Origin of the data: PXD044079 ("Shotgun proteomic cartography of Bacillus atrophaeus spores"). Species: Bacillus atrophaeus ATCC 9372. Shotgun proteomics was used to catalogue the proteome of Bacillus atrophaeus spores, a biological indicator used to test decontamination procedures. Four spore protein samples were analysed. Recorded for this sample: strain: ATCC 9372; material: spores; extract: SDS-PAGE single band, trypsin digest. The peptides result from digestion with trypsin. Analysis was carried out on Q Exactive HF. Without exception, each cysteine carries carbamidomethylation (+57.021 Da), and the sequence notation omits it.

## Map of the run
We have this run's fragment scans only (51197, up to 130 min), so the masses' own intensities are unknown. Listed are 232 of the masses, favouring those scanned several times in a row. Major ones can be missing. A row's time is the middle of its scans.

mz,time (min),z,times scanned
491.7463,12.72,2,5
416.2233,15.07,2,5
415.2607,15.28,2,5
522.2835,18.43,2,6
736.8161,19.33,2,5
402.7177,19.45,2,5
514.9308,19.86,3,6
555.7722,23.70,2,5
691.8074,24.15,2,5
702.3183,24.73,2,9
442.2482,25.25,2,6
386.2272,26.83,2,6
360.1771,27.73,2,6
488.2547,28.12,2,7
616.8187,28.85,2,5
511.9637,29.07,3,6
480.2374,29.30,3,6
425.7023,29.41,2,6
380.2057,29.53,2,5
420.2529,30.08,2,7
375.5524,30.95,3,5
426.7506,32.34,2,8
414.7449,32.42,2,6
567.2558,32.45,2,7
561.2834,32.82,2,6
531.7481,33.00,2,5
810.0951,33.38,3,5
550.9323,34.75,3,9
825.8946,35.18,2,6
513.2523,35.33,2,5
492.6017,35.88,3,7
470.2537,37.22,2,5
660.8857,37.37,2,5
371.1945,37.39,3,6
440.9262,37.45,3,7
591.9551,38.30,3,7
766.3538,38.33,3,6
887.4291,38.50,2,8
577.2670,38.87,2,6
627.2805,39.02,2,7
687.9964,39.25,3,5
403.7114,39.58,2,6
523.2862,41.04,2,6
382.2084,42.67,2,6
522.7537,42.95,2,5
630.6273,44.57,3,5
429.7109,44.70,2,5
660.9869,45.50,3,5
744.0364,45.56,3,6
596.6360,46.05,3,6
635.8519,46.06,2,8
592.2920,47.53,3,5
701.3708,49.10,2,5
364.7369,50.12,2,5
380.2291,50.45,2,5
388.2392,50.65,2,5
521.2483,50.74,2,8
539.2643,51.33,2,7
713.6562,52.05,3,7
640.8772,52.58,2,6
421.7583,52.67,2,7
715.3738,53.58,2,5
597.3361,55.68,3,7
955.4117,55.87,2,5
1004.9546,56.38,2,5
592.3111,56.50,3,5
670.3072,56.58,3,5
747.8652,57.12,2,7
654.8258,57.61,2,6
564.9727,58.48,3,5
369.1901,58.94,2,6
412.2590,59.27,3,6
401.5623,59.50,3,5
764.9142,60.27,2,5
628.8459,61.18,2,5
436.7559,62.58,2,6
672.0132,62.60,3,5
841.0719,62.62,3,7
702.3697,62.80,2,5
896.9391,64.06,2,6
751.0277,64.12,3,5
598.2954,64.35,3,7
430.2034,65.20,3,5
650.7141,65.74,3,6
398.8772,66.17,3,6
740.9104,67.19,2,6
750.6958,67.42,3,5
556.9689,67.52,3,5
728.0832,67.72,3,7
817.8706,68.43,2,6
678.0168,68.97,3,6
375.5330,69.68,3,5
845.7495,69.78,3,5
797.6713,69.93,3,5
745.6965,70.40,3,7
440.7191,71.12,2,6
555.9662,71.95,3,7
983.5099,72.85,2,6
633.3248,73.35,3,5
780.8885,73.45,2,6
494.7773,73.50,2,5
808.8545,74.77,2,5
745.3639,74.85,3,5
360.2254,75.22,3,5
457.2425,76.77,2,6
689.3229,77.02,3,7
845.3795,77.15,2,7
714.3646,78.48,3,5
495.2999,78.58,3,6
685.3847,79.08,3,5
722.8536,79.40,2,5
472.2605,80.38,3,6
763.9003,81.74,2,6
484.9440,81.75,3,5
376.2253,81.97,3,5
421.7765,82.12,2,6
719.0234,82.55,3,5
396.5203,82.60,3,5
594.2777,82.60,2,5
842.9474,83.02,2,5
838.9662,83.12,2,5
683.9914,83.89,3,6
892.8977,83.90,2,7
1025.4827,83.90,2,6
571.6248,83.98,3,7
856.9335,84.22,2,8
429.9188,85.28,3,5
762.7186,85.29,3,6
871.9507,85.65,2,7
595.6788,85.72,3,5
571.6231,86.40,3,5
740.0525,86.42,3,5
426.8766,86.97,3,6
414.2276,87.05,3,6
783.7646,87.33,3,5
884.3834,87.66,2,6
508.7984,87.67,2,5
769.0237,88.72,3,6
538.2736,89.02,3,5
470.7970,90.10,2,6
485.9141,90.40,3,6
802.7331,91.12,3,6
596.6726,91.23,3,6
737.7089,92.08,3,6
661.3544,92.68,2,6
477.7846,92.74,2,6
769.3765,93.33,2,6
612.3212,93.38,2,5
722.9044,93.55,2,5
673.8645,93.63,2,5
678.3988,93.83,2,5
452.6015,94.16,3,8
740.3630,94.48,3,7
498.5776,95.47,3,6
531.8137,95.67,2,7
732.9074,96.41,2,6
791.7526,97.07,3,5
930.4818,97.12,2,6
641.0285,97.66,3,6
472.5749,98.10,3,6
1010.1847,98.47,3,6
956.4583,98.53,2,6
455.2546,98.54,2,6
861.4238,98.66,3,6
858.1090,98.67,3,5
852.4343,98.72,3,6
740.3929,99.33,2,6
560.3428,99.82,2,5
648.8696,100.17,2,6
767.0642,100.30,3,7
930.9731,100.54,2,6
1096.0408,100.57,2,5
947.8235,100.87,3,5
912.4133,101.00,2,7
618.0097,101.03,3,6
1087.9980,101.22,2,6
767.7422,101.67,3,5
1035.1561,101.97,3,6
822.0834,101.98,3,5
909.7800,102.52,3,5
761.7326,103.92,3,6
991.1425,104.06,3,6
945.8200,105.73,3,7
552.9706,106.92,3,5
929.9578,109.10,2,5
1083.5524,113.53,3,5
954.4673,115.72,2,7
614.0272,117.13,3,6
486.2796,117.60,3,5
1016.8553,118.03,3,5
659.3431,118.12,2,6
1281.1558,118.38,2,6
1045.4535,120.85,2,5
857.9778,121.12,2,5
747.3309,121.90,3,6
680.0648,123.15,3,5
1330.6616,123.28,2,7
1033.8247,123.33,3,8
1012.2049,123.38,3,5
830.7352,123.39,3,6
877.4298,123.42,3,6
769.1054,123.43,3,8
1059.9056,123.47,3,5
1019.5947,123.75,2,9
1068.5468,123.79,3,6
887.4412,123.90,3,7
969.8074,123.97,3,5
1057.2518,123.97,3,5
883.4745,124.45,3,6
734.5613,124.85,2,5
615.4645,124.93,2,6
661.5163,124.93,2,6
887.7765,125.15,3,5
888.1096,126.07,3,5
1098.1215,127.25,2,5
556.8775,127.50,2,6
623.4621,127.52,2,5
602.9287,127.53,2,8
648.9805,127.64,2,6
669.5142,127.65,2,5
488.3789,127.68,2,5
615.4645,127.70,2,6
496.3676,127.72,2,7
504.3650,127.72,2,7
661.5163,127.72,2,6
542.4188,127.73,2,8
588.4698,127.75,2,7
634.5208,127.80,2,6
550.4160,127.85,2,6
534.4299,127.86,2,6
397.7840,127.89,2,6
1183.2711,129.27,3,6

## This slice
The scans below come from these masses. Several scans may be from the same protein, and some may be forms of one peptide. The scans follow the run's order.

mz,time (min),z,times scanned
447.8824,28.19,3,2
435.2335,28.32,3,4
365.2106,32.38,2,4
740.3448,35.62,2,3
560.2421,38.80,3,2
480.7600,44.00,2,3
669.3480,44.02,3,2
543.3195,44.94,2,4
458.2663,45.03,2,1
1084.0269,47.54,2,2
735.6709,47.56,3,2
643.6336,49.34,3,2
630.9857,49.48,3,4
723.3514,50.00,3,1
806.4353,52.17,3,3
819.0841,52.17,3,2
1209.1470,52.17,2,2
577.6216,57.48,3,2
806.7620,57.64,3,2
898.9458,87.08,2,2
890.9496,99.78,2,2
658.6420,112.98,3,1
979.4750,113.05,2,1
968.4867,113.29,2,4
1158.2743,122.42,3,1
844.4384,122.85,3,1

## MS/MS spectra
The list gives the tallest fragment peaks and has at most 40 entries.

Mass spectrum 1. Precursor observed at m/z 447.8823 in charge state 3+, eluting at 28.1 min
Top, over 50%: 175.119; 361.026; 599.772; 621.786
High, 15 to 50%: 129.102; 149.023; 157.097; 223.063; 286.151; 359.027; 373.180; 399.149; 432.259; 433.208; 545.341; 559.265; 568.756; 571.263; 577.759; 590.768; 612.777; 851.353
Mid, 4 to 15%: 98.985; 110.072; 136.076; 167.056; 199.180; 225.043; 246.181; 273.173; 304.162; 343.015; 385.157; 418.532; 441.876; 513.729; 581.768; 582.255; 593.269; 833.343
Assignments: 175.12 [y1 +R] | 304.16 [y2 +E] | 432.26 [y3 +K] | 545.34 [y4 +L] | 273.17 [y4^2+] | 593.27 [y10^2+] | 621.79 [y11^2+ +G] | 157.10 [b2 +VG] | 286.15 [y2-18] | 513.73 [y8-17^2+] | 612.78 [y11-18^2+] | 129.10 [a2] | 441.88 [p-18^3+]
Sequences that fit:
#1 VGAATETELKER with a calcium ion in place of two protons (+37.947 Da); the site is not settled 0.90
From: Chaperonin GroEL (groEL, A0ABM5LTA9)

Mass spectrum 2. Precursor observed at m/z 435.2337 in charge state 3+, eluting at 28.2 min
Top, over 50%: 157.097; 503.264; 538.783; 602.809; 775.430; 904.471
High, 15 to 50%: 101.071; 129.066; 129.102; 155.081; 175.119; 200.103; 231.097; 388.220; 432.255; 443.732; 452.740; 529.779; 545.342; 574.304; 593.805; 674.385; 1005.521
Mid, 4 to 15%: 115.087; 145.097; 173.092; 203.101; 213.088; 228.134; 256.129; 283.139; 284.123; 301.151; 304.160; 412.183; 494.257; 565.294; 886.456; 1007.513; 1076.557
Against scan 1, this peptide measures about 37.95 Da lighter. Shared peaks include that scan's b2, y1, y2, y3 and y4. Shifted by that mass, divided by the ion's charge: scan 1's y10^2+ to 574.30, y11^2+ to 602.81.
Assignments: 175.12 [y1 +R] | 304.16 [y2 +E] | 432.26 [y3 +K] | 545.34 [y4 +L] | 674.39 [y5 +E] | 775.43 [y6 +T] | 388.22 [y6^2+] | 904.47 [y7 +E] | 452.74 [y7^2+] | 1005.52 [y8 +T] | 503.26 [y8^2+] | 1076.56 [y9 +A] | 538.78 [y9^2+] | 574.30 [y10^2+ +A] | 602.81 [y11^2+ +G] | 157.10 [b2 +VG] | 228.13 [b3 +A] | 565.29 [b11^2+] | 886.46 [y7-18] | 443.73 [y7-18^2+] | 494.26 [y8-18^2+] | 529.78 [y9-18^2+] | 593.81 [y11-18^2+] | 129.10 [a2] | 101.07 [int. GA-28] | 129.07 [int. GA] | 145.10 [int. AT-28] | 155.08 [int. AT-18] | 173.09 [int. AT] | 200.10 [int. GAA] | 203.10 [int. TE-28] | 213.09 [int. TE-18] | 231.10 [int. TE] | 301.15 [int. GAAT]
Sequences that fit:
#1 VGAATETELKER 0.99
From: Chaperonin GroEL (groEL, A0ABM5LTA9)

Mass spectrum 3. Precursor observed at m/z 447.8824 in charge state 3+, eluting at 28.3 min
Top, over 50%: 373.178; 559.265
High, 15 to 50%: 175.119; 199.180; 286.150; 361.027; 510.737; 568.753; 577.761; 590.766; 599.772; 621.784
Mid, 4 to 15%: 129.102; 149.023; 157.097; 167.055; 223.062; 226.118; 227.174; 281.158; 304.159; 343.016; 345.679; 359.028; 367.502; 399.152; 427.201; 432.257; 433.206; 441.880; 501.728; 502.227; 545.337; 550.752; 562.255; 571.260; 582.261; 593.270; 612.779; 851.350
The same precursor as scan 1 and at about the same time. A modification may sit on another residue here, which would move the fragments between the two sites. The peaks in common include scan 1's b2, y1, y2, y3, y4, y10^2+ and y11^2+.
Assignments: 175.12 [y1 +R] | 304.16 [y2 +E] | 432.26 [y3 +K] | 545.34 [y4 +L] | 593.27 [y10^2+] | 621.78 [y11^2+ +G] | 157.10 [b2 +VG] | 286.15 [y2-18] | 612.78 [y11-18^2+] | 281.16 [b4-18] | 510.74 [b10-18^2+] | 129.10 [a2] | 441.88 [p-18^3+]
Sequences that fit:
#1 VGAATETELKER, carrying a calcium ion in place of two protons (+37.947 Da) at an undetermined site 0.90
From: Chaperonin GroEL (groEL, A0ABM5LTA9)

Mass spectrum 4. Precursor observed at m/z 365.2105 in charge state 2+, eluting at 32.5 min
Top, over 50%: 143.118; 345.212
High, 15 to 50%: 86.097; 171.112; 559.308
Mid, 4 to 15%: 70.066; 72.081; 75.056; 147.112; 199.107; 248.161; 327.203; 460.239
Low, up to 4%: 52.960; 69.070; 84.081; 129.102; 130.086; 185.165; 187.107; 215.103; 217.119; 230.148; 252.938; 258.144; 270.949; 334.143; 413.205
Assignments: 147.11 [y1 +K] | 248.16 [y2 +T] | 345.21 [y3 +P] | 460.24 [y4 +D] | 559.31 [y5 +V] | 171.11 [b2 +GI] | 129.10 [y1-18] | 130.09 [y1-17] | 230.15 [y2-18] | 327.20 [y3-18] | 143.12 [a2] | 187.11 [int. VD-28] | 199.11 [int. PT] | 215.10 [int. VD] | 413.21 [int. VDPT] | 70.07 [Imm-P] | 72.08 [Imm-V] | 84.08 [Imm-K-17] | 86.10 [Imm-L/I]
Sequences that fit:
#1 GIVDPTK 0.99
From: Chaperonin GroEL (groEL, A0ABM5LTA9)

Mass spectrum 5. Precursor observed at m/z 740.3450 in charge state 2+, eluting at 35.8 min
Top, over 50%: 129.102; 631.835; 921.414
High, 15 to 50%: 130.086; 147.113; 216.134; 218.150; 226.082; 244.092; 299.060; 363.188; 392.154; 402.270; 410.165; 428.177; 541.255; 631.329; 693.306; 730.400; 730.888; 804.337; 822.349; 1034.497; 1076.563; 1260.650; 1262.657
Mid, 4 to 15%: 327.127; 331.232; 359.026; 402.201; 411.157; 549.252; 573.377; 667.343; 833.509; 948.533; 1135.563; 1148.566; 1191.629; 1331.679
Assignments: 147.11 [y1 +K] | 363.19 [y3 +TD] | 549.25 [y5 +GE] | 693.31 [y7 +GS] | 822.35 [y8 +E] | 921.41 [y9 +V] | 1034.50 [y10 +I] | 1135.56 [y11 +T] | 244.09 [b2 +EN] | 129.10 [y1-18] | 130.09 [y1-17] | 804.34 [y8-18] | 226.08 [b2-18] | 327.13 [b3-18] | 428.18 [b4-18] | 541.26 [b5-18]
Sequences that fit:
#1 ENTTIVEGSGETDK 0.99
From: Chaperonin GroEL (groEL, A0ABM5LTA9)

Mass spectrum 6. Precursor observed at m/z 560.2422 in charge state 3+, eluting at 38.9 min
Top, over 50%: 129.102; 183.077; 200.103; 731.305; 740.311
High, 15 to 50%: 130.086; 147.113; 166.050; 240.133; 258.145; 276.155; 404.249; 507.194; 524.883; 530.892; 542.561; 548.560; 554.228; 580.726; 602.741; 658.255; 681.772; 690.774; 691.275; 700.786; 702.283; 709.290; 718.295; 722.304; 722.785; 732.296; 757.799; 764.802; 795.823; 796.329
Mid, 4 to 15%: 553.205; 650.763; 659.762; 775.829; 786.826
Assignments: 147.11 [y1 +K] | 276.16 [y2 +E] | 404.25 [y3 +K] | 690.77 [y11^2+] | 740.31 [y12^2+ +V] | 200.10 [b2 +AQ] | 702.28 [b12^2+] | 129.10 [y1-18] | 130.09 [y1-17] | 258.15 [y2-18] | 681.77 [y11-18^2+] | 731.31 [y12-18^2+] | 795.82 [y13-17^2+] | 183.08 [b2-17] | 757.80 [b13-18^2+] | 691.28 [y11^2+ isotope] | 796.33 [y13-17^2+ isotope]
Sequences that fit:
#1 AQVEETTSEFDKEK with a calcium ion in place of two protons (+37.947 Da) (unlocalised) 0.40
From: Chaperonin GroEL (groEL, A0ABM5LTA9), if the peptide is right

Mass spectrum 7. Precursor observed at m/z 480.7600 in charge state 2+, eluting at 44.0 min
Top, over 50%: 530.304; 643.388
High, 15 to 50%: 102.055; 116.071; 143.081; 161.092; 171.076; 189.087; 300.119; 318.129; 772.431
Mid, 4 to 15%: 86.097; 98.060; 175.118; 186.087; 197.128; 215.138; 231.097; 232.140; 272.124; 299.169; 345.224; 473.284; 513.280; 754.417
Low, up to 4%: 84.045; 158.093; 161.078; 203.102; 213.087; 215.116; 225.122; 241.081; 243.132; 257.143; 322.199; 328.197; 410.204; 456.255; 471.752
Assignments: 175.12 [y1 +R] | 232.14 [y2 +G] | 345.22 [y3 +L] | 473.28 [y4 +Q] | 530.30 [y5 +G] | 643.39 [y6 +I] | 322.20 [y6^2+] | 772.43 [y7 +E] | 189.09 [b2 +ST] | 318.13 [b3 +E] | 158.09 [y1-17] | 215.12 [y2-17] | 328.20 [y3-17] | 456.26 [y4-17] | 513.28 [y5-17] | 257.14 [y5-17^2+] | 754.42 [y7-18] | 171.08 [b2-18] | 300.12 [b3-18] | 161.09 [a2] | 471.75 [p-18^2+] | 186.09 [int. GQ] | 203.10 [int. TE-28] | 213.09 [int. TE-18] | 215.14 [int. EI-28] | 225.12 [int. EI-18] | 231.10 [int. TE] | 243.13 [int. EI] | 299.17 [int. IGQ] | 84.05 [Imm-E-18] | 86.10 [Imm-L/I] | 102.06 [Imm-E]
Sequences that fit:
#1 STEIGQLGR 0.99
From: Chaperonin GroEL (groEL, A0ABM5LTA9)

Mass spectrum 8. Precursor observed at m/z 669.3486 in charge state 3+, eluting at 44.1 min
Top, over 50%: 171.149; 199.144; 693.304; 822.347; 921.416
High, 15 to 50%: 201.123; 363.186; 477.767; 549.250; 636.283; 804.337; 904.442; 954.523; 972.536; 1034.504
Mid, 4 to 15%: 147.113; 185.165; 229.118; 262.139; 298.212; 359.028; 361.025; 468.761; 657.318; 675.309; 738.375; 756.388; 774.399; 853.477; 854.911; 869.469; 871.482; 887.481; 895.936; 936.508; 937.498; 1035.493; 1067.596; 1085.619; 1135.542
Relative to scan 5, the neutral mass is about 526.35 Da heavier. Shared peaks include that scan's y1, y3, y5, y7, y8, y9, y10 and y11.
Assignments: 147.11 [y1 +K] | 262.14 [y2 +D] | 363.19 [y3 +T] | 549.25 [y5 +GE] | 636.28 [y6 +S] | 693.30 [y7 +G] | 822.35 [y8 +E] | 921.42 [y9 +V] | 1034.50 [y10 +I] | 1135.54 [y11 +T] | 854.91 [y16^2+] | 904.44 [y17^2+ +V] | 199.14 [b2 +VV] | 298.21 [b3 +V] | 871.48 [b8] | 972.54 [b9 +T] | 1085.62 [b10 +I] | 804.34 [y8-18] | 895.94 [y17-17^2+] | 853.48 [b8-18] | 954.52 [b9-18] | 477.77 [b9-18^2+] | 171.15 [a2] | 201.12 [int. VT] | 229.12 [int. VE]
Sequences that fit:
#1 VVVTKENTTIVEGSGETDK 0.99
From: Chaperonin GroEL (groEL, A0ABM5LTA9)

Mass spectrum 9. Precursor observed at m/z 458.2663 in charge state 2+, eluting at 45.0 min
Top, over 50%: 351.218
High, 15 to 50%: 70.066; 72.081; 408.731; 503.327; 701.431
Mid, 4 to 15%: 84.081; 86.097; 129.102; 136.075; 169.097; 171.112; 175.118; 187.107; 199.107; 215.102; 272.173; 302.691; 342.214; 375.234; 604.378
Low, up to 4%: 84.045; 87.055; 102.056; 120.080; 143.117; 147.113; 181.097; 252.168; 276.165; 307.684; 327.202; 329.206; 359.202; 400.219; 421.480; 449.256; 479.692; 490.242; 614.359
Assignments: 175.12 [y1 +R] | 276.17 [y2 +T] | 375.23 [y3 +V] | 503.33 [y4 +K] | 252.17 [y4^2+] | 604.38 [y5 +T] | 302.69 [y5^2+] | 701.43 [y6 +P] | 351.22 [y6^2+] | 408.73 [y7^2+ +D] | 215.10 [b2 +VD] | 342.21 [y6-18^2+] | 400.22 [y7-17^2+] | 187.11 [a2] | 449.26 [p-18^2+] | 171.11 [int. PT-28] | 181.10 [int. PT-18] | 199.11 [int. PT] | 327.20 [int. PTK] | 70.07 [Imm-P] | 72.08 [Imm-V] | 84.08 [Imm-K-17]
Sequences that fit:
#1 VDPTKVTR 0.99
From: Chaperonin GroEL (groEL, A0ABM5LTA9)

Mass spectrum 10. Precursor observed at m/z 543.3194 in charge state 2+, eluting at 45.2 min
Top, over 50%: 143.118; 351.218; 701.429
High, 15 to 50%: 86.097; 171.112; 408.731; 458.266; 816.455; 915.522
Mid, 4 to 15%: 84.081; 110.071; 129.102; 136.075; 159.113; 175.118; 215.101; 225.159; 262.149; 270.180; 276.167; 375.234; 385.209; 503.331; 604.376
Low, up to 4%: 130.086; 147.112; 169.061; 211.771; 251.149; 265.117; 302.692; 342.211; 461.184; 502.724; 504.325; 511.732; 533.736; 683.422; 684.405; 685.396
Relative to scan 9, this peptide measures about 170.11 Da heavier. Shared peaks include scan 9's y2, y3, y4, y5, y5^2+, y6, y6^2+ and y7^2+. Moved by the same mass: scan 9's b2 to 385.21 (b4 here).
Assignments: 175.12 [y1 +R] | 276.17 [y2 +T] | 375.23 [y3 +V] | 503.33 [y4 +K] | 604.38 [y5 +T] | 302.69 [y5^2+] | 701.43 [y6 +P] | 351.22 [y6^2+] | 816.46 [y7 +D] | 408.73 [y7^2+] | 915.52 [y8 +V] | 458.27 [y8^2+] | 171.11 [b2 +GI] | 270.18 [b3 +V] | 385.21 [b4 +D] | 683.42 [y6-18] | 684.41 [y6-17] | 342.21 [y6-18^2+] | 143.12 [a2] | 215.10 [int. VD] | 84.08 [Imm-K-17] | 86.10 [Imm-L/I]
Sequences that fit:
#1 GIVDPTKVTR 0.99
From: Chaperonin GroEL (groEL, A0ABM5LTA9)

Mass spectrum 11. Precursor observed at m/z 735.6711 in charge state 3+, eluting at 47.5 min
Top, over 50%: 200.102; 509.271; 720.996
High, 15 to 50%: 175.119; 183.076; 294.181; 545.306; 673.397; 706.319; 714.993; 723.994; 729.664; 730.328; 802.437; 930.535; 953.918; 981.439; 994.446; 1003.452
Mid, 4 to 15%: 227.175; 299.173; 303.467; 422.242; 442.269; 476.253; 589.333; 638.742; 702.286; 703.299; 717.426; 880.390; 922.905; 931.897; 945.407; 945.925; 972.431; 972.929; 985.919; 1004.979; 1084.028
Assignments: 175.12 [y1 +R] | 545.31 [y4 +LQE] | 673.40 [y5 +K] | 802.44 [y6 +E] | 930.54 [y7 +K] | 953.92 [y15^2+] | 1003.45 [y16^2+ +V] | 200.10 [b2 +AQ] | 299.17 [b3 +V] | 702.29 [b12^2+] | 945.41 [y15-17^2+] | 994.45 [y16-18^2+] | 183.08 [b2-17] | 729.66 [p-18^3+]
Sequences that fit:
#1 AQVEETTSEFDKEKLQER plus a calcium ion in place of two protons (+37.947 Da), site not determined 0.40
From: Chaperonin GroEL (groEL, A0ABM5LTA9), if the peptide is right

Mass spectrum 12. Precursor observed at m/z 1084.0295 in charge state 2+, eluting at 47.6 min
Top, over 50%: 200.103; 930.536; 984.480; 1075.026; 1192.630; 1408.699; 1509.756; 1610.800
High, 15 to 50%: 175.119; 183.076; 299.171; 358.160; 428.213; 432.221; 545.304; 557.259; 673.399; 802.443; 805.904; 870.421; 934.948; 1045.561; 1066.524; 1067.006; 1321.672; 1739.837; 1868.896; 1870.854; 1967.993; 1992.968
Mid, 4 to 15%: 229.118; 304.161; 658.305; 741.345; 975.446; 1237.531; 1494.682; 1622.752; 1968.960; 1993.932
Assignments: 175.12 [y1 +R] | 304.16 [y2 +E] | 432.22 [y3 +Q] | 545.30 [y4 +L] | 673.40 [y5 +K] | 802.44 [y6 +E] | 930.54 [y7 +K] | 1045.56 [y8 +D] | 1192.63 [y9 +F] | 1321.67 [y10 +E] | 1408.70 [y11 +S] | 1509.76 [y12 +T] | 1610.80 [y13 +T] | 805.90 [y13^2+] | 1739.84 [y14 +E] | 870.42 [y14^2+] | 1868.90 [y15 +E] | 934.95 [y15^2+] | 984.48 [y16^2+ +V] | 200.10 [b2 +AQ] | 299.17 [b3 +V] | 428.21 [b4 +E] | 557.26 [b5 +E] | 658.31 [b6 +T] | 1237.53 [b11] | 1622.75 [b14 +KEK] | 183.08 [b2-17] | 741.35 [b7-18] | 1075.03 [p-18^2+] | 229.12 [int. VE] | 358.16 [int. VEE]
Sequences that fit:
#1 AQVEETTSEFDKEKLQER 0.99
From: Chaperonin GroEL (groEL, A0ABM5LTA9)

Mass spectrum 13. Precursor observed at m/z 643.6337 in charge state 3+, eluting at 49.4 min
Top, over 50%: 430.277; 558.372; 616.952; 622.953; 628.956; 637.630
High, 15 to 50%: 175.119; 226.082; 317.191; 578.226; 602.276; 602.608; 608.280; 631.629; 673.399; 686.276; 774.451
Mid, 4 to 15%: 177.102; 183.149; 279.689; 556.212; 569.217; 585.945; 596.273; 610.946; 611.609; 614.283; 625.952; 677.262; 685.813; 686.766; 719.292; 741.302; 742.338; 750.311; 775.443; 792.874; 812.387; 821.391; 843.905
Assignments: 175.12 [y1 +R] | 317.19 [y3 +AA] | 430.28 [y4 +I] | 558.37 [y5 +K] | 279.69 [y5^2+] | 673.40 [y6 +D] | 774.45 [y7 +T] | 685.81 [y13^2+] | 792.87 [y15^2+ +TI] | 750.31 [b14^2+] | 226.08 [b2-18] | 741.30 [b14-18^2+] | 637.63 [p-18^3+]
Sequences that fit:
#1 ENTTIVEGSGETDKIAAR and a calcium ion in place of two protons (+37.947 Da), position not fixed by the fragments 0.40
From: Chaperonin GroEL (groEL, A0ABM5LTA9), if the peptide is right

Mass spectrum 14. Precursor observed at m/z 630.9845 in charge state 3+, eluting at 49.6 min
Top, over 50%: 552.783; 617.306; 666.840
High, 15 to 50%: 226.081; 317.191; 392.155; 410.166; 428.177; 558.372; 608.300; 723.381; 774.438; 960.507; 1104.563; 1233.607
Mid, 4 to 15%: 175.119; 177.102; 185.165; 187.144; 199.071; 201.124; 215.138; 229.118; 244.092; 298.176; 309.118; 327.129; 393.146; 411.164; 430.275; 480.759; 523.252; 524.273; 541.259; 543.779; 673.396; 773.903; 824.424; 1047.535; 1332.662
Compared with scan 5, this peptide measures about 411.26 Da heavier. Recurring here: scan 5's b2. Moved by the same mass: scan 5's y1 to 558.37 (y5 here), y3 to 774.44 (y7 here), y5 to 960.51 (y9 here), y7 to 1104.56 (y11 here), y8 to 1233.61 (y12 here).
Assignments: 175.12 [y1 +R] | 317.19 [y3 +AA] | 430.28 [y4 +I] | 558.37 [y5 +K] | 673.40 [y6 +D] | 774.44 [y7 +T] | 960.51 [y9 +GE] | 480.76 [y9^2+] | 1047.54 [y10 +S] | 524.27 [y10^2+] | 1104.56 [y11 +G] | 552.78 [y11^2+] | 1233.61 [y12 +E] | 617.31 [y12^2+] | 1332.66 [y13 +V] | 666.84 [y13^2+] | 723.38 [y14^2+ +I] | 773.90 [y15^2+ +T] | 824.42 [y16^2+ +T] | 244.09 [b2 +EN] | 543.78 [y11-18^2+] | 608.30 [y12-18^2+] | 226.08 [b2-18] | 327.13 [b3-18] | 428.18 [b4-18] | 541.26 [b5-18] | 187.14 [int. TI-28] | 201.12 [int. VE-28] | 215.14 [int. TI] | 229.12 [int. VE]
Sequences that fit:
#1 ENTTIVEGSGETDKIAAR 0.99
From: Chaperonin GroEL (groEL, A0ABM5LTA9)

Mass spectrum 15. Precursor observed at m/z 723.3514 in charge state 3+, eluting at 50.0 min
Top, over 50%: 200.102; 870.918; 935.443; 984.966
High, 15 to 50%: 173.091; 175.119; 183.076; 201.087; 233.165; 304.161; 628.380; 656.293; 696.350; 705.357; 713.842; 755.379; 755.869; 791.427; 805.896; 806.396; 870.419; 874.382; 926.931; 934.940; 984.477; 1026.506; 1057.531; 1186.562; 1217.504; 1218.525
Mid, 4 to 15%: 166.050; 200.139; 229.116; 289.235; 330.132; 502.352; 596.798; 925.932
Relative to scan 12, this peptide measures about 0.99 Da heavier. The peaks in common include scan 12's b2, y1 and y2. Shifted by that mass, divided by the ion's charge: scan 12's y13^2+ to 806.40, y14^2+ to 870.92, y15^2+ to 935.44, y16^2+ to 984.97.
Assignments: 175.12 [y1 +R] | 304.16 [y2 +E] | 705.36 [y11^2+] | 755.87 [y12^2+ +T] | 806.40 [y13^2+ +T] | 870.92 [y14^2+ +E] | 935.44 [y15^2+ +E] | 984.97 [y16^2+ +V] | 200.10 [b2 +AQ] | 696.35 [y11-18^2+] | 926.93 [y15-17^2+] | 183.08 [b2-17] | 229.12 [int. VE]
Sequences that fit:
#1 AQVEETTSEFDKEKLQ(+0.98)ER 0.85
From: Chaperonin GroEL (groEL, A0ABM5LTA9)

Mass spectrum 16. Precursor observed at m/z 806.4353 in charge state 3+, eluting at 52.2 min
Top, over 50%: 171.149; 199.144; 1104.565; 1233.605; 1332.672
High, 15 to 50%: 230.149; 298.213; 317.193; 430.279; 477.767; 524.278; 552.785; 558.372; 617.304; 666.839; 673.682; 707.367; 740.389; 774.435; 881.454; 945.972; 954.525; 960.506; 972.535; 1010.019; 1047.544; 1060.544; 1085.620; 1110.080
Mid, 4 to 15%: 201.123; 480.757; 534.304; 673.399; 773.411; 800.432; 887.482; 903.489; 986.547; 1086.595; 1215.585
Compared with scan 8, the neutral mass is about 411.26 Da heavier. Shared peaks include that scan's b2, b3, b9 and b10. Shifted by that mass: that scan's y1 to 558.37 (y5 here), y2 to 673.40 (y6 here), y5 to 960.51 (y9 here), y6 to 1047.54 (y10 here), y7 to 1104.57 (y11 here).
Assignments: 317.19 [y3 +AAR] | 430.28 [y4 +I] | 558.37 [y5 +K] | 673.40 [y6 +D] | 903.49 [y8 +ET] | 960.51 [y9 +G] | 480.76 [y9^2+] | 1047.54 [y10 +S] | 524.28 [y10^2+] | 1104.57 [y11 +G] | 552.79 [y11^2+] | 1233.61 [y12 +E] | 617.30 [y12^2+] | 1332.67 [y13 +V] | 666.84 [y13^2+] | 881.45 [y17^2+] | 945.97 [y18^2+ +E] | 1010.02 [y19^2+ +K] | 1060.54 [y20^2+ +T] | 707.37 [y20^3+] | 1110.08 [y21^2+ +V] | 740.39 [y21^3+] | 773.41 [y22^3+ +V] | 199.14 [b2 +VV] | 298.21 [b3 +V] | 972.54 [b9] | 1085.62 [b10 +I] | 1215.59 [y12-18] | 954.53 [b9-18] | 477.77 [b9-18^2+] | 534.30 [b10-18^2+] | 171.15 [a2] | 800.43 [p-18^3+] | 201.12 [int. VT] | 230.15 [int. TK]
Sequences that fit:
#1 VVVTKENTTIVEGSGETDKIAAR 0.99
From: Chaperonin GroEL (groEL, A0ABM5LTA9)

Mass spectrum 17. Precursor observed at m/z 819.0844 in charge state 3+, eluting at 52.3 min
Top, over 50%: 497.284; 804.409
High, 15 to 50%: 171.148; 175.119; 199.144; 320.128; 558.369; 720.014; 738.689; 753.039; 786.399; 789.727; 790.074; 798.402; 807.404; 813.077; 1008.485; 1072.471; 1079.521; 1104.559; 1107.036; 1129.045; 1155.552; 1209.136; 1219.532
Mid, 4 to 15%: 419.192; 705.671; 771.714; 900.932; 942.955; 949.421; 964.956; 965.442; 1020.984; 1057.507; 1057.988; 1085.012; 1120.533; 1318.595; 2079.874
Assignments: 175.12 [y1 +R] | 558.37 [y5] | 1104.56 [y11] | 964.96 [y18^2+] | 1079.52 [y20^2+ +TK] | 720.01 [y20^3+] | 1129.05 [y21^2+ +V] | 753.04 [y21^3+] | 199.14 [b2 +VV] | 949.42 [b18^2+] | 1120.53 [y21-17^2+] | 171.15 [a2] | 813.08 [p-18^3+]
Sequences that fit:
#1 VVVTKENTTIVEGSGETDKIAAR with a calcium ion in place of two protons (+37.947 Da) (unlocalised) 0.40
From: Chaperonin GroEL (groEL, A0ABM5LTA9), if the peptide is right

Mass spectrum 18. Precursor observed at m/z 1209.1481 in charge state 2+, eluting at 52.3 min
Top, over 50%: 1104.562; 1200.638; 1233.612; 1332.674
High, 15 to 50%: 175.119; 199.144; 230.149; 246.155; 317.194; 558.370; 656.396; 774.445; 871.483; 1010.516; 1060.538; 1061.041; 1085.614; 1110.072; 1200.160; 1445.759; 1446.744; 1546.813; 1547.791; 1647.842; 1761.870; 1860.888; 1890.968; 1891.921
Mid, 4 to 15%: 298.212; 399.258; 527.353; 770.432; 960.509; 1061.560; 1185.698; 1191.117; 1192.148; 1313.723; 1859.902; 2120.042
Same neutral mass as scan 16, at another charge and at about the same time. Recurring here: scan 16's y3, y5, y9, y11, y12, y13, y20^2+ and y21^2+.
Assignments: 175.12 [y1 +R] | 246.16 [y2 +A] | 317.19 [y3 +A] | 558.37 [y5 +KI] | 774.45 [y7 +TD] | 960.51 [y9 +GE] | 1104.56 [y11 +GS] | 1233.61 [y12 +E] | 1332.67 [y13 +V] | 1445.76 [y14 +I] | 1546.81 [y15 +T] | 1647.84 [y16 +T] | 1761.87 [y17 +N] | 1060.54 [y20^2+ +TKE] | 1110.07 [y21^2+ +V] | 199.14 [b2 +VV] | 298.21 [b3 +V] | 399.26 [b4 +T] | 527.35 [b5 +K] | 656.40 [b6 +E] | 770.43 [b7 +N] | 871.48 [b8 +T] | 1085.61 [b10 +TI] | 1313.72 [b12 +VE] | 1859.90 [b18] | 1200.64 [p-17^2+] | 230.15 [int. TK] | 1061.04 [y20^2+ isotope]
Sequences that fit:
#1 VVVTKENTTIVEGSGETDKIAAR 0.99
From: Chaperonin GroEL (groEL, A0ABM5LTA9)

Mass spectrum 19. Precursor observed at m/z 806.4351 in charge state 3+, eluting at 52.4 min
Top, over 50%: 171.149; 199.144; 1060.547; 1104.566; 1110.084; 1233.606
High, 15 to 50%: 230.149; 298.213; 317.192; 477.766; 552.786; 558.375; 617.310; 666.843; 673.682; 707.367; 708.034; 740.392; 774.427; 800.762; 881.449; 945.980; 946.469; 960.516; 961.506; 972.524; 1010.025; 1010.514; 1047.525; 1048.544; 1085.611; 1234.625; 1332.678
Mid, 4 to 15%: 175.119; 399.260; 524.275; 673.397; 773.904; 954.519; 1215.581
Same precursor as scan 16 and at about the same time. Recurring here: that scan's y13^2+, y17^2+, y18^2+, y19^2+, y20^2+, y20^3+, y21^2+ and y21^3+.
Assignments: 175.12 [y1 +R] | 317.19 [y3 +AA] | 558.38 [y5 +KI] | 673.40 [y6 +D] | 960.52 [y9 +GET] | 1047.53 [y10 +S] | 524.28 [y10^2+] | 1104.57 [y11 +G] | 552.79 [y11^2+] | 1233.61 [y12 +E] | 617.31 [y12^2+] | 1332.68 [y13 +V] | 666.84 [y13^2+] | 773.90 [y15^2+ +TI] | 881.45 [y17^2+ +NT] | 945.98 [y18^2+ +E] | 1010.03 [y19^2+ +K] | 1060.55 [y20^2+ +T] | 707.37 [y20^3+] | 1110.08 [y21^2+ +V] | 740.39 [y21^3+] | 199.14 [b2 +VV] | 298.21 [b3 +V] | 399.26 [b4 +T] | 972.52 [b9] | 1085.61 [b10 +I] | 1215.58 [y12-18] | 954.52 [b9-18] | 477.77 [b9-18^2+] | 171.15 [a2] | 800.76 [p-17^3+] | 230.15 [int. TK]
Sequences that fit:
#1 VVVTKENTTIVEGSGETDKIAAR 0.99
From: Chaperonin GroEL (groEL, A0ABM5LTA9)

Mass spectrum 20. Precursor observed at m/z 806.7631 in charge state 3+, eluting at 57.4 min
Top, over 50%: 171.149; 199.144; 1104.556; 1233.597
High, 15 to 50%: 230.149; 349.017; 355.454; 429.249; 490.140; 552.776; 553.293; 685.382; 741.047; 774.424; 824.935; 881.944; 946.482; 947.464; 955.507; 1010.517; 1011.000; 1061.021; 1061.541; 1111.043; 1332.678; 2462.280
Compared with scan 16, this peptide measures about 0.98 Da heavier. Recurring here: that scan's b2, y11, y11^2+, y12 and y13. Moved by the same mass, divided by the ion's charge: scan 16's y17^2+ to 881.94, y18^2+ to 946.48, y19^2+ to 1010.52, y20^2+ to 1061.02.
Assignments: 1104.56 [y11] | 552.78 [y11^2+] | 1233.60 [y12 +E] | 1332.68 [y13 +V] | 881.94 [y17^2+] | 946.48 [y18^2+ +E] | 1010.52 [y19^2+ +K] | 1061.02 [y20^2+ +T] | 199.14 [b2 +VV] | 955.51 [b9-18] | 171.15 [a2] | 230.15 [int. TK]
Sequences that fit:
#1 VVVTKEN(+0.98)TTIVEGSGETDKIAAR 0.80
From: Chaperonin GroEL (groEL, A0ABM5LTA9), if the peptide is right

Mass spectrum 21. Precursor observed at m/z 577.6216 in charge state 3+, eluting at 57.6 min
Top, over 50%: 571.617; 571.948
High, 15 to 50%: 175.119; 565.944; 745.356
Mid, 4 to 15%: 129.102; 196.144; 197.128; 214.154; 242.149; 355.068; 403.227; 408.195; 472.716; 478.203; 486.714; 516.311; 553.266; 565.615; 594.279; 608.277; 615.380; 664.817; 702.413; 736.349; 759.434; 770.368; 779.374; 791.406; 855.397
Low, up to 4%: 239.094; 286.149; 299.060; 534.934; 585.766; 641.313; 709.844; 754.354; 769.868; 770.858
Assignments: 175.12 [y1 +R] | 403.23 [y3 +VE] | 516.31 [y4 +I] | 615.38 [y5 +V] | 702.41 [y6 +S] | 759.43 [y7 +G] | 641.31 [y12^2+] | 709.84 [y13^2+ +H] | 745.36 [y14^2+ +A] | 534.93 [y15^3+ +I] | 242.15 [b2 +QI] | 486.71 [b9^2+] | 608.28 [b12^2+ +GSV] | 664.82 [b13^2+ +I] | 286.15 [y2-18] | 736.35 [y14-18^2+] | 478.20 [b9-17^2+] | 769.87 [b15-18^2+] | 770.37 [b15-17^2+] | 214.15 [a2] | 571.62 [p-18^3+] | 571.95 [p-17^3+]
Sequences that fit:
#1 QIAHNAGLEGSVIVER, carrying a calcium ion in place of two protons (+37.947 Da) at an undetermined site 0.90
From: Chaperonin GroEL (groEL, A0ABM5LTA9)

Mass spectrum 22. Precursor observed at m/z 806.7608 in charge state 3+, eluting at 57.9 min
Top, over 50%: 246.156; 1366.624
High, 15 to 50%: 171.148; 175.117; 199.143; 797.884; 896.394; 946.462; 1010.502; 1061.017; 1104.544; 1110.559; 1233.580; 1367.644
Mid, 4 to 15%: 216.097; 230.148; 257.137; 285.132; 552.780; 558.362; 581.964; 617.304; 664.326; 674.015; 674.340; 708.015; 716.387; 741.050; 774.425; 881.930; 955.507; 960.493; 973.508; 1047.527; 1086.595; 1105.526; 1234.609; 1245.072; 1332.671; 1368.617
Relative to scan 16, this peptide measures about 0.98 Da heavier. Recurring here: that scan's y5, y9, y10, y11, y11^2+, y12, y12^2+ and y13. Shifted by that mass, divided by the ion's charge: scan 16's b9 to 973.51, b10 to 1086.60, y17^2+ to 881.93, y18^2+ to 946.46, y19^2+ to 1010.50.
Assignments: 175.12 [y1 +R] | 246.16 [y2 +A] | 558.36 [y5 +KIA] | 774.43 [y7 +TD] | 960.49 [y9 +GE] | 1047.53 [y10 +S] | 1104.54 [y11 +G] | 552.78 [y11^2+] | 1233.58 [y12 +E] | 617.30 [y12^2+] | 1332.67 [y13 +V] | 881.93 [y17^2+] | 946.46 [y18^2+ +E] | 1010.50 [y19^2+ +K] | 1061.02 [y20^2+ +T] | 1110.56 [y21^2+ +V] | 199.14 [b2 +VV] | 973.51 [b9] | 1086.60 [b10 +I] | 955.51 [b9-18] | 171.15 [a2] | 230.15 [int. TK]
Sequences that fit:
#1 VVVTKEN(+0.98)TTIVEGSGETDKIAAR 0.95
From: Chaperonin GroEL (groEL, A0ABM5LTA9)

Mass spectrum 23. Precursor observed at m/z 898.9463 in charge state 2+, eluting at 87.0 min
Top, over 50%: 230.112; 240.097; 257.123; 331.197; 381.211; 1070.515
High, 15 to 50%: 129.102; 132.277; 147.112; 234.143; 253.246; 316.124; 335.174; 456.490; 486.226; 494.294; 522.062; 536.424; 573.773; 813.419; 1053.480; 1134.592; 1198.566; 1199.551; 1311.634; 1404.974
Assignments: 147.11 [y1 +K] | 234.14 [y2 +S] | 381.21 [y3 +F] | 494.29 [y4 +L] | 813.42 [y7 +TM(+15.99)A] | 1070.52 [y9 +QE] | 1198.57 [y10 +Q] | 230.11 [b2 +TQ] | 486.23 [b4 +QQ] | 129.10 [y1-18] | 1053.48 [y9-17] | 257.12 [int. QQ]
Sequences that fit:
#1 TQQQLQQETM(+15.99)ALFSK 0.99
From: Membrane protein insertase YidC (yidC, A0ABN3ZKF9)

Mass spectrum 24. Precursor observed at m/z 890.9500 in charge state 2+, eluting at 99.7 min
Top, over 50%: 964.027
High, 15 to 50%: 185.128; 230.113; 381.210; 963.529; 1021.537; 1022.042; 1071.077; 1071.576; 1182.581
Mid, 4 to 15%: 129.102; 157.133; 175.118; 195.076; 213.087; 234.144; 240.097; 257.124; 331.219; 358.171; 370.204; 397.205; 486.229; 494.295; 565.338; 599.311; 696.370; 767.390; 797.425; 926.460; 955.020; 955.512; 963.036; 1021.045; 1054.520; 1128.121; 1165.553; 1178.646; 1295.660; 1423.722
Relative to scan 23, this peptide measures about 15.99 Da lighter. Recurring here: that scan's b2, b4, y2, y3 and y4. Moved by the same mass: scan 23's y7 to 797.43, y9 to 1054.52, y10 to 1182.58.
Assignments: 234.14 [y2 +SK] | 381.21 [y3 +F] | 494.30 [y4 +L] | 565.34 [y5 +A] | 696.37 [y6 +M] | 797.43 [y7 +T] | 926.46 [y8 +E] | 1054.52 [y9 +Q] | 1182.58 [y10 +Q] | 1295.66 [y11 +L] | 1423.72 [y12 +Q] | 230.11 [b2 +TQ] | 358.17 [b3 +Q] | 486.23 [b4 +Q] | 599.31 [b5 +L] | 129.10 [y1-18] | 1165.55 [y10-17] | 767.39 [y13-18^2+] | 213.09 [b2-17] | 370.20 [int. QQL]
Sequences that fit:
#1 TQQQLQQETMALFSK 0.99
From: Membrane protein insertase YidC (yidC, A0ABN3ZKF9)

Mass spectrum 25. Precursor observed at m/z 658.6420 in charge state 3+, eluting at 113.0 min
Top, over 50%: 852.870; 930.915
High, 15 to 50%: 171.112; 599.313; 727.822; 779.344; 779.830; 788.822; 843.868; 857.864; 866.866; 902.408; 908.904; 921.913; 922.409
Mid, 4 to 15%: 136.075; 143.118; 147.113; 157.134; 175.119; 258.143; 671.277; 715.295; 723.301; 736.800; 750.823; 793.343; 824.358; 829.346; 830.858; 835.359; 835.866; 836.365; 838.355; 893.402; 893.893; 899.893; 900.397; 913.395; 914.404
Assignments: 147.11 [y1 +K] | 750.82 [y13^2+] | 824.36 [y14^2+ +F] | 852.87 [y15^2+ +G] | 902.41 [y16^2+ +V] | 930.92 [y17^2+ +G] | 171.11 [b2 +IG] | 258.14 [y2-18] | 843.87 [y15-18^2+] | 893.40 [y16-18^2+] | 893.89 [y16-17^2+] | 921.91 [y17-18^2+] | 922.41 [y17-17^2+] | 143.12 [a2]
Sequences that fit:
#1 IGVGFNAATGEWVNMIEK and a calcium ion in place of two protons (+37.947 Da), position not fixed by the fragments 0.40
From: Chaperonin GroEL (groEL, A0ABM5LTA9), if the peptide is right

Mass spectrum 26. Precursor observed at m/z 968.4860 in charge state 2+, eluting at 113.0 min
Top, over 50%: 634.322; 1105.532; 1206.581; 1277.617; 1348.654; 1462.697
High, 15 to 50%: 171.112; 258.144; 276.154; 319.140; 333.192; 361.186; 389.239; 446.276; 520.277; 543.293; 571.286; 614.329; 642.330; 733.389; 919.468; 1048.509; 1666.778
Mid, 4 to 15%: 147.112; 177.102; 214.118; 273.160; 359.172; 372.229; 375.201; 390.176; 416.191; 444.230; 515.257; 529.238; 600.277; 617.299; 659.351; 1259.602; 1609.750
Assignments: 147.11 [y1 +K] | 276.15 [y2 +E] | 389.24 [y3 +I] | 520.28 [y4 +M] | 634.32 [y5 +N] | 733.39 [y6 +V] | 919.47 [y7 +W] | 1048.51 [y8 +E] | 1105.53 [y9 +G] | 1206.58 [y10 +T] | 1277.62 [y11 +A] | 1348.65 [y12 +A] | 1462.70 [y13 +N] | 1609.75 [y14 +F] | 1666.78 [y15 +G] | 171.11 [b2 +IG] | 659.35 [b7] | 258.14 [y2-18] | 617.30 [y5-17] | 1259.60 [y11-18] | 571.29 [b6-17] | 642.33 [b7-17] | 214.12 [int. VN] | 319.14 [int. GFN] | 359.17 [int. NMI] | 361.19 [int. GVGF] | 390.18 [int. GFNA] | 529.24 [int. EWVN]
Sequences that fit:
#1 IGVGFNAATGEWVNMIEK 0.99
From: Chaperonin GroEL (groEL, A0ABM5LTA9)

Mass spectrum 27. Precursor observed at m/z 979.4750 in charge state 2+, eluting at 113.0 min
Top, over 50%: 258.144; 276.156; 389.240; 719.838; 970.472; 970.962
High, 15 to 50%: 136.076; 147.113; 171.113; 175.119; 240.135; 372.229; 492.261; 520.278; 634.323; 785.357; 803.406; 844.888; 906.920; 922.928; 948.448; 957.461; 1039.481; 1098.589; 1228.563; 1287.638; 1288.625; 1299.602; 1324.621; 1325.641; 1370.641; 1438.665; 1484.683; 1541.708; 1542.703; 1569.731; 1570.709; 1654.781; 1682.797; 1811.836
Relative to scan 26, this peptide measures about 21.98 Da heavier. Shared peaks include scan 26's b2, y1, y2, y3, y4 and y5. Shifted by that mass: that scan's y10 to 1228.56, y11 to 1299.60, y12 to 1370.64, y13 to 1484.68.
Assignments: 147.11 [y1 +K] | 276.16 [y2 +E] | 389.24 [y3 +I] | 520.28 [y4 +M] | 634.32 [y5 +N] | 1228.56 [y10] | 1299.60 [y11 +A] | 1370.64 [y12 +A] | 1484.68 [y13 +N] | 844.89 [y15^2+ +GF] | 922.93 [y17^2+ +GV] | 171.11 [b2 +IG] | 1039.48 [b11] | 1324.62 [b13 +WV] | 1438.67 [b14 +N] | 1682.80 [b16 +MI] | 1811.84 [b17 +E] | 258.14 [y2-18] | 970.47 [p-18^2+] | 970.96 [p-17^2+]
Sequences that fit:
#1 IGVGFNAATGEWVNMIEK with a sodium ion in place of a proton (+21.982 Da); the site is not settled 0.90
From: Chaperonin GroEL (groEL, A0ABM5LTA9)

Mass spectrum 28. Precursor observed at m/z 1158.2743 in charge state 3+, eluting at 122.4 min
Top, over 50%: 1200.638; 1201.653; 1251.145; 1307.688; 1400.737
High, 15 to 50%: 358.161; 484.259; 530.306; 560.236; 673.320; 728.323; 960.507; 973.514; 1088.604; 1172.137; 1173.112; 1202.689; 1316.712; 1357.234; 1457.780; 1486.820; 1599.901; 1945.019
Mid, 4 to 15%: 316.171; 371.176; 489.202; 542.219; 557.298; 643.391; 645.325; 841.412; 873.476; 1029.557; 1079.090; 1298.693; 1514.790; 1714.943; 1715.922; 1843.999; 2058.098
Assignments: 530.31 [y5] | 643.39 [y6 +I] | 873.48 [y8 +TE] | 960.51 [y9 +S] | 1088.60 [y10 +K] | 1316.71 [y12 +DL] | 1486.82 [y14 +GL] | 1599.90 [y15 +L] | 1714.94 [y16 +D] | 1844.00 [y17 +E] | 1945.02 [y18 +T] | 2058.10 [y19 +I] | 1029.56 [y19^2+] | 1079.09 [y20^2+ +V] | 1172.14 [y22^2+ +GE] | 1200.64 [y23^2+ +G] | 1251.15 [y24^2+ +T] | 1307.69 [y25^2+ +L] | 1357.23 [y26^2+ +V] | 1400.74 [y27^2+ +S] | 1514.79 [y29^2+ +DI] | 316.17 [b3 +AML] | 560.24 [b5 +ED] | 673.32 [b6 +I] | 1298.69 [y12-18] | 542.22 [b5-18] | 841.41 [b8-18] | 645.33 [a6] | 358.16 [int. LED] | 489.20 [int. MLED]
Sequences that fit:
#1 AMLEDISVLTGGEVITEDLGLDLKSTEIGQLGR 0.99
From: Chaperonin GroEL (groEL, A0ABM5LTA9)

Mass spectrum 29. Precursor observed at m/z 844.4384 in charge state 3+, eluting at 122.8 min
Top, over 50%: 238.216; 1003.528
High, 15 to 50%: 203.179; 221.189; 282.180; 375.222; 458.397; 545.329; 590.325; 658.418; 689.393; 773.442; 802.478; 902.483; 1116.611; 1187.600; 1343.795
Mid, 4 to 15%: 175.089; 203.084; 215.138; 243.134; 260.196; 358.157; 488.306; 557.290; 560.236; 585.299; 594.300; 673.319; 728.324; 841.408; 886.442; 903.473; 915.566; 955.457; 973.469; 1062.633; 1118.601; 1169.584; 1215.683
Compared with scan 28, the neutral mass is about 941.51 Da lighter. Shared peaks include scan 28's b5 and b6. Shifted by that mass: scan 28's y16 to 773.44 (y7 here), y17 to 902.48 (y8 here), y18 to 1003.53 (y9 here), y19 to 1116.61 (y10 here).
Assignments: 260.20 [y2 +LK] | 375.22 [y3 +D] | 488.31 [y4 +L] | 545.33 [y5 +G] | 658.42 [y6 +L] | 773.44 [y7 +D] | 902.48 [y8 +E] | 1003.53 [y9 +T] | 1116.61 [y10 +I] | 1215.68 [y11 +V] | 203.08 [b2 +AM] | 560.24 [b5 +LED] | 673.32 [b6 +I] | 1187.60 [b12] | 841.41 [b8-18] | 1169.58 [b12-18] | 175.09 [a2] | 215.14 [int. LT] | 243.13 [int. LE] | 358.16 [int. LED]
Sequences that fit:
#1 AMLEDISVLTGGEVITEDLGLDLK 0.90
From: Chaperonin GroEL (groEL, A0ABM5LTA9)
Likely interfering peptide: LPFGGGSGGGVSITPIAFLIVGTTGVR (3+, m/z 844.14): 590.33 [y6] | 689.39 [y7] | 802.48 [y8] | 886.44 [b11] | 915.57 [y9] | 973.47 [b12] | 1062.63 [y10] | 1343.80 [y13]

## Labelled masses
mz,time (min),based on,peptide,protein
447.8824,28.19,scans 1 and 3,VGAATETELKER with a calcium ion in place of two protons (+37.947 Da); the site is not settled,groEL
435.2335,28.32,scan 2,VGAATETELKER,groEL
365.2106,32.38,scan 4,GIVDPTK,groEL
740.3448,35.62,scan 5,ENTTIVEGSGETDK,groEL
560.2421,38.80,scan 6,AQVEETTSEFDKEK with a calcium ion in place of two protons (+37.947 Da); the site is not settled (only a guess),"groEL, if the peptide is right"
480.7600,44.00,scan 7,STEIGQLGR,groEL
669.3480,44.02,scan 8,VVVTKENTTIVEGSGETDK,groEL
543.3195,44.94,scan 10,GIVDPTKVTR,groEL
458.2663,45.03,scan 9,VDPTKVTR,groEL
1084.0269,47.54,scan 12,AQVEETTSEFDKEKLQER,groEL
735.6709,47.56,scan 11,AQVEETTSEFDKEKLQER with a calcium ion in place of two protons (+37.947 Da); the site is not settled (only a guess),"groEL, if the peptide is right"
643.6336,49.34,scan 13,"ENTTIVEGSGETDKIAAR and a calcium ion in place of two protons (+37.947 Da), position not fixed by the fragments (only a guess)","groEL, if the peptide is right"
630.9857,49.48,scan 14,ENTTIVEGSGETDKIAAR,groEL
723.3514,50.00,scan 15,AQVEETTSEFDKEKLQ(+0.98)ER,groEL
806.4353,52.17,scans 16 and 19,VVVTKENTTIVEGSGETDKIAAR,groEL
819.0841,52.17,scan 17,VVVTKENTTIVEGSGETDKIAAR with a calcium ion in place of two protons (+37.947 Da); the site is not settled (only a guess),"groEL, if the peptide is right"
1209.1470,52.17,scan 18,VVVTKENTTIVEGSGETDKIAAR,groEL
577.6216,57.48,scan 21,"QIAHNAGLEGSVIVER, carrying a calcium ion in place of two protons (+37.947 Da) at an undetermined site",groEL
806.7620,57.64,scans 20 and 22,VVVTKEN(+0.98)TTIVEGSGETDKIAAR,groEL
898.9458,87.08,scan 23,TQQQLQQETM(+15.99)ALFSK,yidC
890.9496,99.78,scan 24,TQQQLQQETMALFSK,yidC
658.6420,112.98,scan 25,IGVGFNAATGEWVNMIEK with a calcium ion in place of two protons (+37.947 Da); the site is not settled (only a guess),"groEL, if the peptide is right"
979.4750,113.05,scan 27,IGVGFNAATGEWVNMIEK + a sodium ion in place of a proton (+21.982 Da) (site open),groEL
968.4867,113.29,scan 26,IGVGFNAATGEWVNMIEK,groEL
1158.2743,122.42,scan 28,AMLEDISVLTGGEVITEDLGLDLKSTEIGQLGR,groEL
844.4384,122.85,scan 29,AMLEDISVLTGGEVITEDLGLDLK,groEL

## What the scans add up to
- Scans 1, 2, 3, 4, 5, 7, 8, 9, 10, 12, 14, 15, 16, 18, 19, 21, 22, 26, 27, 28 and 29: 14 peptides of Chaperonin GroEL (groEL, A0ABM5LTA9). These scans cover residues 285-317, 321-343, 349-366, 379-390, 450-465 and 471-498 of its 544 residues. Scans 6, 11, 13, 17, 20 and 25 may belong here too.